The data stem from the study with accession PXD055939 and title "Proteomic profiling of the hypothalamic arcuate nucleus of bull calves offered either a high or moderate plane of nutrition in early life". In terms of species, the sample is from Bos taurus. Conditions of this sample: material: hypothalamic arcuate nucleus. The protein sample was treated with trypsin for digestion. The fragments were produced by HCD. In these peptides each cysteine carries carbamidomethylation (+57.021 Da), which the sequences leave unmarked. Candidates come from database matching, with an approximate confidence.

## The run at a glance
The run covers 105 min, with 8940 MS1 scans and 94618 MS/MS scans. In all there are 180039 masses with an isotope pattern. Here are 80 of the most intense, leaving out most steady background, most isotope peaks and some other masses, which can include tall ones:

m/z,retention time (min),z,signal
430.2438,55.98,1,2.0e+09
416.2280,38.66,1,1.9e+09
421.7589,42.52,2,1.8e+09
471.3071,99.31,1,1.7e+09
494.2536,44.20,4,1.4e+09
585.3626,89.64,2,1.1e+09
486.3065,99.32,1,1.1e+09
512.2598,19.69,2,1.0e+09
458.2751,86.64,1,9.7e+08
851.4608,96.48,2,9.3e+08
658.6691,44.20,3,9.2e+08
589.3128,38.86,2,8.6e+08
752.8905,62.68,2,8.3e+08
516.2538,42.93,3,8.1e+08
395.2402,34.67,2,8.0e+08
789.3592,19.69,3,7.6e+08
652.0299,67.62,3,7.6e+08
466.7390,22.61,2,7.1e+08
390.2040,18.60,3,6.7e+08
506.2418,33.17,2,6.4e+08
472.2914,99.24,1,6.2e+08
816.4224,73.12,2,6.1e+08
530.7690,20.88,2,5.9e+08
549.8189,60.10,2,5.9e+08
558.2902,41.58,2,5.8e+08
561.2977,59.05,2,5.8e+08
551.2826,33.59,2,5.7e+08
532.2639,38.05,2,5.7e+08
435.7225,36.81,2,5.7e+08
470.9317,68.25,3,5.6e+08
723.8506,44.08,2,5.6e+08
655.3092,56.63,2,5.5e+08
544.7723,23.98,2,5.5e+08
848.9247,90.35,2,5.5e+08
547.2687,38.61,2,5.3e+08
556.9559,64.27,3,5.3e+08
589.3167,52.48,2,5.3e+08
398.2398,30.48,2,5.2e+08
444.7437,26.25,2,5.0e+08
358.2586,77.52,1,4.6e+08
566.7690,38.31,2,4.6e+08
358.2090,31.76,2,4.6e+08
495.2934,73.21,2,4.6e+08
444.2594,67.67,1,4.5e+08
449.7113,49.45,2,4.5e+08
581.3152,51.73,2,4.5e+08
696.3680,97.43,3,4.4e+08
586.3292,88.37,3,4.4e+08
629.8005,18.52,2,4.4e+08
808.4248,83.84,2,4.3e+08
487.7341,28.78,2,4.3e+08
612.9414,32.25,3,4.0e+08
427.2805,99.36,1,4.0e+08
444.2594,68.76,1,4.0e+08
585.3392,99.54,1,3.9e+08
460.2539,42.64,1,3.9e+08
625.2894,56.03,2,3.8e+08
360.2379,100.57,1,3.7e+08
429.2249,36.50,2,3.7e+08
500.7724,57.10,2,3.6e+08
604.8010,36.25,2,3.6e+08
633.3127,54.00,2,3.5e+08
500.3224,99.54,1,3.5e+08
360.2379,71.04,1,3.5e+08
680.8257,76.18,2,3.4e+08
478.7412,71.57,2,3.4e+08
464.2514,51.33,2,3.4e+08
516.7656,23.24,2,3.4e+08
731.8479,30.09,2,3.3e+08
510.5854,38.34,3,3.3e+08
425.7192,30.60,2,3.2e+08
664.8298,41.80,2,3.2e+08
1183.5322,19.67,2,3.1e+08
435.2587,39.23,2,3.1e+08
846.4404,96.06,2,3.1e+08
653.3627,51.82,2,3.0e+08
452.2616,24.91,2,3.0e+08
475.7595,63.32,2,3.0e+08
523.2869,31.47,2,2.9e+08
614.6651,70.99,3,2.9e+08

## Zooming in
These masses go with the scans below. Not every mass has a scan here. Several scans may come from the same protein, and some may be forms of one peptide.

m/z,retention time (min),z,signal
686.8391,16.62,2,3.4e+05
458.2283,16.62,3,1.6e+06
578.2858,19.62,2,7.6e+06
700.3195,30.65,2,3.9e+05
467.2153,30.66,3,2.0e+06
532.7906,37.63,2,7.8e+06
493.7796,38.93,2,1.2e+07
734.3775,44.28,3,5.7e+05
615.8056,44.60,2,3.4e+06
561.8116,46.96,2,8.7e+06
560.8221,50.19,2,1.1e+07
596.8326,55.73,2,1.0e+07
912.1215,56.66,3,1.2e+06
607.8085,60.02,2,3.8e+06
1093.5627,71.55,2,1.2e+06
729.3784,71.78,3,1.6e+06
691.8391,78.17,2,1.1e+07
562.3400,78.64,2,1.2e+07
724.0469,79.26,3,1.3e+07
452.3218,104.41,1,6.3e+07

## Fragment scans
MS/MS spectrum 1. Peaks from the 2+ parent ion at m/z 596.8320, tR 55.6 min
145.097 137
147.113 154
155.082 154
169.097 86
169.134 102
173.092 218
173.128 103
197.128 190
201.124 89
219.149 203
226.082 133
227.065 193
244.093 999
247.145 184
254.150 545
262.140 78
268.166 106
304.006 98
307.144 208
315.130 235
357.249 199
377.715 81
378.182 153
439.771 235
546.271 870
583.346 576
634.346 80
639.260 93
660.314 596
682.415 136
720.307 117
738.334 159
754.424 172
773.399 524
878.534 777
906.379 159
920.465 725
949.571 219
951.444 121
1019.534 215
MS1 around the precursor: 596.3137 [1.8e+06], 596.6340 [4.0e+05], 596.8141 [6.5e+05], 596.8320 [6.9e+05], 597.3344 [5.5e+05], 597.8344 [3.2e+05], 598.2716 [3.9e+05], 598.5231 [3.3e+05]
Fragment assignments:
* 147.113 = y1
* 357.249 = y3
* 583.346 = y5
* 682.415 = y6
* 878.534 = y8
* 439.771 = y8^2
* 949.571 = y9
* 244.093 = b2
* 315.130 = b3
* 226.082 = b2-H2O
* 227.065 = b2-NH3
* 268.166 = int. APV
Rank 1: DQAPVVPEPLK
Estimated confidence: very high, 99%

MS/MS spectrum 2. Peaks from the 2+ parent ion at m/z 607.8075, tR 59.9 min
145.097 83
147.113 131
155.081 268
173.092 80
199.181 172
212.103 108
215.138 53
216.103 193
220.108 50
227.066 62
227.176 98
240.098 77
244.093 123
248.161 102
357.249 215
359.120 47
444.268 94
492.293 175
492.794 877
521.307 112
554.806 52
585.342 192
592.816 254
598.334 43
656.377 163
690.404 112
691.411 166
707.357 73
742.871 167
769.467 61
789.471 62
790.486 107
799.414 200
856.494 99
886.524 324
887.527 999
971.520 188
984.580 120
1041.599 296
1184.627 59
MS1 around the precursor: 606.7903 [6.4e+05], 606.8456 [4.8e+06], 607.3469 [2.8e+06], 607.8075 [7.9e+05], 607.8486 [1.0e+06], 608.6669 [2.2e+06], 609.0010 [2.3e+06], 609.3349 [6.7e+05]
Fragment assignments:
* 147.113 = y1
* 357.249 = y3
* 585.342 = y5
* 656.377 = y6
* 769.467 = y7
* 856.494 = y8
* 971.520 = y9
* 244.093 = b2
* 359.120 = b3
* 227.066 = b2-NH3
Rank 1: DQDSLAPMPLK
Estimated confidence: very high, 99%

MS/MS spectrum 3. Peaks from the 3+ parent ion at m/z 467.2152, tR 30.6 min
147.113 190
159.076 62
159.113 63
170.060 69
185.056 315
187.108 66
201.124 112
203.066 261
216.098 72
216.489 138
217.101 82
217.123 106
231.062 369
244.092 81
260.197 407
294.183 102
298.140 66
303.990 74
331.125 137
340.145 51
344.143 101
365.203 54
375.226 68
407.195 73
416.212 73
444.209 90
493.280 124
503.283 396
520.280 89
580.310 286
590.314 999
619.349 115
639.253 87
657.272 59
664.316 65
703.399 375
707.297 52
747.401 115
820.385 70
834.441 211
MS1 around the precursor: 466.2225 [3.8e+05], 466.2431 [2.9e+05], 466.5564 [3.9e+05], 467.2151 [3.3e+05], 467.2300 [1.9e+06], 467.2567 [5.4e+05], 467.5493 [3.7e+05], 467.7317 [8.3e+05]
Fragment assignments:
* 147.113 = y1
* 294.183 = y2
* 493.280 = y4
* 580.310 = y5
* 340.145 = b3
* 657.272 = b6
* 407.195 = y7-NH3^2
* 639.253 = b6-H2O
Rank 1: MAHETSYSAQFK
Estimated confidence: very high, 99%

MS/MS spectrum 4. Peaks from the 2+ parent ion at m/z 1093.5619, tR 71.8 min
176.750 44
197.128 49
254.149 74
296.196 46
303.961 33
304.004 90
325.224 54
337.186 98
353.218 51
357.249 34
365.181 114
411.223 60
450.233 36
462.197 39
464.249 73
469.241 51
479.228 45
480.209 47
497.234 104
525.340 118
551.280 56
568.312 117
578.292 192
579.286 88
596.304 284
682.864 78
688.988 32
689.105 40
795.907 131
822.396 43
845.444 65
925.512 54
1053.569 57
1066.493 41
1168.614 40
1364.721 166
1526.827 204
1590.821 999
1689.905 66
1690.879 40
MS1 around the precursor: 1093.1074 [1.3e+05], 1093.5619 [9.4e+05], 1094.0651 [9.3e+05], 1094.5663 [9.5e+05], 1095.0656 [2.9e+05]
Fragment assignments:
* 357.249 = y3
* 525.340 = y5
* 925.512 = y9
* 1053.569 = y10
* 1168.614 = y11
* 1364.721 = y13
* 682.864 = y13^2
* 1590.821 = y15
* 795.907 = y15^2
* 1689.905 = y16
* 845.444 = y16^2
* 497.234 = b5
* 596.304 = b6
* 822.396 = b8
* 1526.827 = y15-CH4SO
* 479.228 = b5-H2O
* 480.209 = b5-NH3
* 578.292 = b6-H2O
* 579.286 = b6-NH3
* 469.241 = a5
* 568.312 = a6
* 197.128 = int. PV
* 254.149 = int. GPV
* 296.196 = int. PVV
* 353.218 = int. GPVV
Rank 1: DQGPVVPEPVDQGPM(ox)VPAPIK
Estimated confidence: high, 90%

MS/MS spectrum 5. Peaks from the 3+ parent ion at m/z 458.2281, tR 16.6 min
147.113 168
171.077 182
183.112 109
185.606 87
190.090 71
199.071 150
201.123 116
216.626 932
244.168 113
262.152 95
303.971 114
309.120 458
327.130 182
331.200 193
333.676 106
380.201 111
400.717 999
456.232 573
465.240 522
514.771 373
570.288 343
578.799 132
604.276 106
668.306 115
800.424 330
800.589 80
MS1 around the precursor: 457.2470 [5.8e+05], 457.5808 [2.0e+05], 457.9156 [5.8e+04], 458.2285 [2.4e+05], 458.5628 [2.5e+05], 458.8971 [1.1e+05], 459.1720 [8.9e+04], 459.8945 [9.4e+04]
Fragment assignments:
* 147.113 = y1
* 244.168 = y2
* 331.200 = y3
* 800.424 = y7
* 400.717 = y7^2
* 465.240 = y8^2
* 514.771 = y9^2
* 578.799 = y10^2
* 456.232 = y8-H2O^2
* 570.288 = y10-NH3^2
* 199.071 = b2-H2O
* 327.130 = b3-H2O
Rank 1: ESQVEPTRDSPK
Estimated confidence: very high, 99%

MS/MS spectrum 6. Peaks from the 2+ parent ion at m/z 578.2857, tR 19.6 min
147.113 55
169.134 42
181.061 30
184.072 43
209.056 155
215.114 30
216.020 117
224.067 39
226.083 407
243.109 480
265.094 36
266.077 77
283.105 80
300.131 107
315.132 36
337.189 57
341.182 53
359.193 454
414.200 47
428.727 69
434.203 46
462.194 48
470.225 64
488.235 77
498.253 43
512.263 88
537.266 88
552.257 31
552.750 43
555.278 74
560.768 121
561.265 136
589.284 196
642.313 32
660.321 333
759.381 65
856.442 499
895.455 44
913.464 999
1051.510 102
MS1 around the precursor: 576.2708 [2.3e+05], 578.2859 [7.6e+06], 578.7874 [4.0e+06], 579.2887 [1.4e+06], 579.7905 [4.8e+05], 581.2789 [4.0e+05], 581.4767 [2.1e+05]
Fragment assignments:
* 147.113 = y1
* 359.193 = y3
* 488.235 = y4
* 589.284 = y5
* 660.321 = y6
* 856.442 = y8
* 428.727 = y8^2
* 913.464 = y9
* 243.109 = b2
* 300.131 = b3
* 341.182 = y3-H2O
* 470.225 = y4-H2O
* 642.313 = y6-H2O
* 895.455 = y9-H2O
* 512.263 = y10-H2O^2
* 226.083 = b2-NH3
* 283.105 = b3-NH3
* 215.114 = a2
* 498.253 = int. PVATE
Rank 1: NQGPVATEPDK
Estimated confidence: very high, 99%

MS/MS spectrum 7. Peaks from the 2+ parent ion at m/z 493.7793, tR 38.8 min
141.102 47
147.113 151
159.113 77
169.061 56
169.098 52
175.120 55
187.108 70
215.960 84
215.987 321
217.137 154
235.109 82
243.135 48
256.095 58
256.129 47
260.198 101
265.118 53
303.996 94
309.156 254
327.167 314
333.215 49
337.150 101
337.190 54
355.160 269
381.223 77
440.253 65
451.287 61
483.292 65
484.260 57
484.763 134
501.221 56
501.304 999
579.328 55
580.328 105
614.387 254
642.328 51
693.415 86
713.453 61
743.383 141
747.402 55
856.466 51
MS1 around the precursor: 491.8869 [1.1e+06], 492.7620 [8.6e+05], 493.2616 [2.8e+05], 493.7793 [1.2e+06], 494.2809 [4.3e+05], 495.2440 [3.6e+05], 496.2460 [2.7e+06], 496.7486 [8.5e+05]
Fragment assignments:
* 147.113 = y1
* 333.215 = y3
* 501.304 = y5
* 614.387 = y6
* 713.453 = y7
* 483.292 = y5-H2O
* 169.061 = b2-H2O
* 256.095 = b3-H2O
* 355.160 = b4-H2O
* 256.129 = int. PAS
Rank 1: EGSVIPASVK
Estimated confidence: very high, 99%

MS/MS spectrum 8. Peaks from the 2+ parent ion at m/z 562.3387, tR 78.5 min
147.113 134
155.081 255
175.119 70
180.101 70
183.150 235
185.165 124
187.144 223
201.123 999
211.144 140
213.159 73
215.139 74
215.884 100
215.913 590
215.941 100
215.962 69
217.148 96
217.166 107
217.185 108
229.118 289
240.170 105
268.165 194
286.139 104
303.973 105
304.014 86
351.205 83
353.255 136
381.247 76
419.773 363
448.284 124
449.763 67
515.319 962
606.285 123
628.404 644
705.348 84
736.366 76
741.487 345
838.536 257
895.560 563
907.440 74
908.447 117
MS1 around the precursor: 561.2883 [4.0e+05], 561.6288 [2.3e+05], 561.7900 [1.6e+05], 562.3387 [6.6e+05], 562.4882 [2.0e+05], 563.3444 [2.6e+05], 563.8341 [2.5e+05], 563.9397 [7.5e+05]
Fragment assignments:
* 147.113 = y1
* 515.319 = y5
* 628.404 = y6
* 741.487 = y7
* 838.536 = y8
* 419.773 = y8^2
* 895.560 = y9
* 448.284 = y9^2
* 229.118 = b2
* 286.139 = b3
* 201.123 = a2
* 155.081 = int. GP
* 183.150 = int. PI-CO
* 211.144 = int. PI
* 268.165 = int. LGP
* 381.247 = int. LGPI
Rank 1: DLGPILPASIK
Estimated confidence: very high, 99%

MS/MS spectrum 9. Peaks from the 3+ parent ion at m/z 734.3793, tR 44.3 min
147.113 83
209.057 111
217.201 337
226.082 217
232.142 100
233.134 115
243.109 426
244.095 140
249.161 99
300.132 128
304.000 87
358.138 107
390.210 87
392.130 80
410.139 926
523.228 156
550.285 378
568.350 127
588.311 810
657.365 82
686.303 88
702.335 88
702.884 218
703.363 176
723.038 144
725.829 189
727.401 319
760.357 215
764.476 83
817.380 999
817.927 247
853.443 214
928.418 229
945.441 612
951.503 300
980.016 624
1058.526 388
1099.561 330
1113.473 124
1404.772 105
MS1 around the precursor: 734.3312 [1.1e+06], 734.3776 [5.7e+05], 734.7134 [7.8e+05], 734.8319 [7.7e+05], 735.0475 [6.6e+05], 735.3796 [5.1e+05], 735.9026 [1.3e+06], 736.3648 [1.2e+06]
Compared with scan 6, this peptide measures about 1045.56 Da heavier. The peaks in common include scan 6's b2, b3 and y1. Shifted by that mass, divided by the ion's charge: scan 6's y3 to 1404.772 (y14 here), y8^2 to 951.503 (y19^2 here).
Fragment assignments:
* 147.113 = y1
* 568.350 = y6
* 764.476 = y8
* 1404.772 = y14
* 702.884 = y14^2
* 817.927 = y16^2
* 853.443 = y17^2
* 951.503 = y19^2
* 980.016 = y20^2
* 243.109 = b2
* 300.132 = b3
* 226.082 = b2-NH3
Rank 1: NQGPVATEPDKDQGPVGPGPLK
Estimated confidence: high, 90%

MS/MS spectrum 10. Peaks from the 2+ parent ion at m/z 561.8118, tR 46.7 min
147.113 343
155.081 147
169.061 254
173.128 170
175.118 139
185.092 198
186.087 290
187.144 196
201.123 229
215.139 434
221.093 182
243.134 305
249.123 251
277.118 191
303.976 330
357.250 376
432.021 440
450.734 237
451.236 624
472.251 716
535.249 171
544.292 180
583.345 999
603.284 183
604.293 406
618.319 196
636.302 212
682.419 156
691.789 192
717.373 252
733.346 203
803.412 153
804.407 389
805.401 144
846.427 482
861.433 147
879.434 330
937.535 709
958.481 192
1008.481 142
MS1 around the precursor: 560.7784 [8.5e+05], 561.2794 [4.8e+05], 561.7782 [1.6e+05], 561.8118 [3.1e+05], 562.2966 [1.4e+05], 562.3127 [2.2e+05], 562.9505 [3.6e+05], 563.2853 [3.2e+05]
Fragment assignments:
* 147.113 = y1
* 357.250 = y3
* 583.345 = y5
* 682.419 = y6
* 937.535 = y9
* 186.087 = b2
* 169.061 = b2-NH3
Rank 1: GQGPTVPEPLK
Estimated confidence: very high, 99%

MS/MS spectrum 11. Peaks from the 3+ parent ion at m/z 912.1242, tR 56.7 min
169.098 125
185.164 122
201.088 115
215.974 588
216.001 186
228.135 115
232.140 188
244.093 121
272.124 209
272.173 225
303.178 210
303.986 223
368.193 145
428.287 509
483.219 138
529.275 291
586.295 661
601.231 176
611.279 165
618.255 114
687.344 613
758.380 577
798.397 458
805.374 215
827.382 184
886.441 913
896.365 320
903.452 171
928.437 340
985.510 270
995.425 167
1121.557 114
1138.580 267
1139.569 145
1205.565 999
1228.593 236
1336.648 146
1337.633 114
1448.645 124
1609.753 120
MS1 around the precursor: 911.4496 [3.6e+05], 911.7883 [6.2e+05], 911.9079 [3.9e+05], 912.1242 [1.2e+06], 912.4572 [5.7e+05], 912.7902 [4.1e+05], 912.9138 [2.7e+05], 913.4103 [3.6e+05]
Fragment assignments:
* 232.140 = y2
* 303.178 = y3
* 529.275 = y5
* 586.295 = y6
* 687.344 = y7
* 758.380 = y8
* 886.441 = y9
* 985.510 = y10
* 1228.593 = y12
* 798.397 = y16^2
* 903.452 = y18^2
* 201.088 = b2
* 272.124 = b3
* 827.382 = b8
* 928.437 = b9
* 1138.580 = b11
* 1121.557 = b11-NH3
* 169.098 = int. PA
* 228.135 = int. QV
* 244.093 = int. QD
* 368.193 = int. PAAQ
* 483.219 = int. PAAQD
* 611.279 = int. PAAQDQ
Rank 1: AEALGQEQTPLPAAQDQVQATGPEAGR picked at isotope +1
Estimated confidence: very high, 99%

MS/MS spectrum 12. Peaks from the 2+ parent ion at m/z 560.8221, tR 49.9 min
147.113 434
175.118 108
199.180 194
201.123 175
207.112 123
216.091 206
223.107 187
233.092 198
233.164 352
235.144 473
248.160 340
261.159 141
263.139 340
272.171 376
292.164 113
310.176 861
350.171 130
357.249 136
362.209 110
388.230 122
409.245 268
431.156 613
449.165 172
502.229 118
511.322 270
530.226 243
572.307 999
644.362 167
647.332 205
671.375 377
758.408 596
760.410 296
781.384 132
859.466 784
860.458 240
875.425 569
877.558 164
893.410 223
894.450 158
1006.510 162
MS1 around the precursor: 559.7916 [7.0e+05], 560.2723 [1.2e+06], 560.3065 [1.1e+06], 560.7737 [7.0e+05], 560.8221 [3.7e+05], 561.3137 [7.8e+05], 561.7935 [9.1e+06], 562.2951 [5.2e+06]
Fragment assignments:
* 147.113 = y1
* 511.322 = y5
* 877.558 = y9
* 760.410 = b8-H2O
Rank 1: DQGPLVPAPVK
Estimated confidence: high, 90%

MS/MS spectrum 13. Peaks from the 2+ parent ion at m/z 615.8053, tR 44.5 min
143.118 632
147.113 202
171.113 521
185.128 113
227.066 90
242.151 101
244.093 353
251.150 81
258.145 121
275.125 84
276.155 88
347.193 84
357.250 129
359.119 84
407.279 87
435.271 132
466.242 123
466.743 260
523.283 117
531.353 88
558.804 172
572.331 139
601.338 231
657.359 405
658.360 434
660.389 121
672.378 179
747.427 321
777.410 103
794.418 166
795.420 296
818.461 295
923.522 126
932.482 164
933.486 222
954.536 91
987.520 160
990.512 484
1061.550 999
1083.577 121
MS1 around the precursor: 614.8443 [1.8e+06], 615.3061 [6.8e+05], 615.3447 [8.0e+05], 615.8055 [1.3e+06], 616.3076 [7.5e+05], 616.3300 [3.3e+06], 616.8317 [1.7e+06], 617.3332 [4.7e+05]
Compared with scan 2, this peptide measures about 16.00 Da heavier. Shared peaks include scan 2's b2, b3, y1 and y3. Shifted by that mass: scan 2's y5 to 601.338, y6 to 672.378, y9 to 987.520.
Fragment assignments:
* 147.113 = y1
* 357.250 = y3
* 601.338 = y5
* 672.378 = y6
* 987.520 = y9
* 244.093 = b2
* 359.119 = b3
* 923.522 = y9-CH4SO
* 227.066 = b2-NH3
Rank 1: DQDSLAPM(ox)PLK
Estimated confidence: very high, 99%
Probably co-isolated: AVAGDASESALLK (2+, m/z 616.33): b2 171.113, b3 242.151, y5 531.353, y6 660.389, y7 747.427, y8 818.461, y9 933.486, y10 990.512, y11 1061.550

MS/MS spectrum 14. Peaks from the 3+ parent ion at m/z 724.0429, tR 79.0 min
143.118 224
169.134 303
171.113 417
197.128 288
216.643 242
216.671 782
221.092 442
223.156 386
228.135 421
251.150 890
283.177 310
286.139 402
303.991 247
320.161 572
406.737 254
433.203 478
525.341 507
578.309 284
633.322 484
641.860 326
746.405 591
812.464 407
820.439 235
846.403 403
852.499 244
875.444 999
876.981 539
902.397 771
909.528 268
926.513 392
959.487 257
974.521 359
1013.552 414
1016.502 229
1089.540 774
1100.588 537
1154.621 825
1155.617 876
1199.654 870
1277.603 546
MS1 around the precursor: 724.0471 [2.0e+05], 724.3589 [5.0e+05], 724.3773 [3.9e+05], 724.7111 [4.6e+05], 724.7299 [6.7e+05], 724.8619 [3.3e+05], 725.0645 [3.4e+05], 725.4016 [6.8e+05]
Fragment assignments:
* 525.341 = y5
* 852.499 = y8
* 909.528 = y9
* 926.513 = y18-H2O^2
Rank 1: DQGPVVPEPVDQGPMVPAPIK
Estimated confidence: low, 60%
Probably co-isolated: VAGMDVELTVEER (2+, m/z 724.36): b2 171.113, b3 228.135, y3 433.203, y5 633.322, y6 746.405, y7 875.444, y8 974.521, y9 1089.540, y11 1277.603

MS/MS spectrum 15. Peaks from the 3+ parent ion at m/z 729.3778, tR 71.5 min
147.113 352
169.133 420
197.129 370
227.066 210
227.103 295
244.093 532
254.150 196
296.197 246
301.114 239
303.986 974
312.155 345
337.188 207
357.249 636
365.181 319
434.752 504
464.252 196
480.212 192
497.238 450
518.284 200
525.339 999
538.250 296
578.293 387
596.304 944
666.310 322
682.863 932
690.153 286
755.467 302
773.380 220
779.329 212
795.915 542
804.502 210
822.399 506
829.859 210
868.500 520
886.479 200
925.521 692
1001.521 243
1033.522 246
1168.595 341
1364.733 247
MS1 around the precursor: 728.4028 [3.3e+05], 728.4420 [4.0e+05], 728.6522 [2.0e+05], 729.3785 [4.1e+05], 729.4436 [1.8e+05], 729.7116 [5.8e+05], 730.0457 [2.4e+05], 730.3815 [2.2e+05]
Same neutral mass as scan 4, at another charge and at about the same time. Recurring here: scan 4's b8, y3, y5, y9, y11, y13, y13^2 and y15^2.
Fragment assignments:
* 147.113 = y1
* 357.249 = y3
* 525.339 = y5
* 868.500 = y8
* 434.752 = y8^2
* 925.521 = y9
* 1168.595 = y11
* 1364.733 = y13
* 682.863 = y13^2
* 795.915 = y15^2
* 244.093 = b2
* 301.114 = b3
* 497.238 = b5
* 596.304 = b6
* 822.399 = b8
* 804.502 = y8-CH4SO
* 227.066 = b2-NH3
* 480.212 = b5-NH3
* 578.293 = b6-H2O
* 169.133 = int. PV-CO
* 197.129 = int. PV
* 227.103 = int. PE
* 254.150 = int. GPV
* 296.197 = int. PVV
* 312.155 = int. PVD
* 538.250 = int. PEPVD
* 666.310 = int. PEPVDQ
Rank 1: DQGPVVPEPVDQGPM(ox)VPAPIK
Estimated confidence: very high, 99%

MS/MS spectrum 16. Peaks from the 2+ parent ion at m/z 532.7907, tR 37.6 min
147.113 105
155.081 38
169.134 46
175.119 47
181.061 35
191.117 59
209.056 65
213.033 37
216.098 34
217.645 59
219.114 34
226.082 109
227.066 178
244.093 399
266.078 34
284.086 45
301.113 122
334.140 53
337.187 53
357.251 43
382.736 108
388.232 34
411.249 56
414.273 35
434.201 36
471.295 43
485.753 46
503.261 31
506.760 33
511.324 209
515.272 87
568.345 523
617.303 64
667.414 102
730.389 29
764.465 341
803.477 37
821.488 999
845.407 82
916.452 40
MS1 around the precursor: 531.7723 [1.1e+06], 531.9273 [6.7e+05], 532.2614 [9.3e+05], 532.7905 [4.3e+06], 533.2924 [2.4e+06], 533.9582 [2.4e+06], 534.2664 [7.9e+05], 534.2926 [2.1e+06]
Relative to scan 9, this peptide measures about 1136.55 Da lighter. The peaks in common include scan 9's y1, y6 and y8.
Fragment assignments:
* 147.113 = y1
* 357.251 = y3
* 414.273 = y4
* 511.324 = y5
* 568.345 = y6
* 667.414 = y7
* 764.465 = y8
* 382.736 = y8^2
* 821.488 = y9
* 411.249 = y9^2
* 244.093 = b2
* 301.113 = b3
* 226.082 = b2-H2O
* 227.066 = b2-NH3
* 284.086 = b3-NH3
* 216.098 = a2
* 155.081 = int. GP
Rank 1: DQGPVGPGPLK
Estimated confidence: very high, 99%

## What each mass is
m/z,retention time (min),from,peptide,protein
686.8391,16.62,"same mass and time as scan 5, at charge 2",ESQVEPTRDSPK,MAP6
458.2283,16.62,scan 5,ESQVEPTRDSPK,MAP6
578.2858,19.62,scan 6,NQGPVATEPDK,MAP6
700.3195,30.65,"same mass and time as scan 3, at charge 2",MAHETSYSAQFK,MAP6
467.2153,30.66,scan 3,MAHETSYSAQFK,MAP6
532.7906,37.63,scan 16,DQGPVGPGPLK,MAP6
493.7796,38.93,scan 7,EGSVIPASVK,MAP6
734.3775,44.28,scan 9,NQGPVATEPDKDQGPVGPGPLK,MAP6
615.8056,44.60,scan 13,DQDSLAPM(ox)PLK,MAP6
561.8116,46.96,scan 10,GQGPTVPEPLK,MAP6
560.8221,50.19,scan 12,DQGPLVPAPVK,MAP6
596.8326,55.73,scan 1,DQAPVVPEPLK,MAP6
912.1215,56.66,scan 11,AEALGQEQTPLPAAQDQVQATGPEAGR picked at isotope +1,MAP6
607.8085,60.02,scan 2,DQDSLAPMPLK,MAP6
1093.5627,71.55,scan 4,DQGPVVPEPVDQGPM(ox)VPAPIK,MAP6
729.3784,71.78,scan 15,DQGPVVPEPVDQGPM(ox)VPAPIK,MAP6
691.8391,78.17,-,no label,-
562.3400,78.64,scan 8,DLGPILPASIK,MAP6
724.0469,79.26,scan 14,DQGPVVPEPVDQGPMVPAPIK (uncertain),"MAP6, if the peptide is right"
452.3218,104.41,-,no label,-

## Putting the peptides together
- Scans 1, 2, 3, 4, 5, 6, 7, 8, 9, 10, 11, 12, 13, 15 and 16: 13 peptides of Microtubule associated protein 6 (MAP6, E1B919). These scans cover residues 411-437, 490-501, 600-633, 645-677, 690-710 and 732-763 of its 912 residues. Scan 14 may belong here too.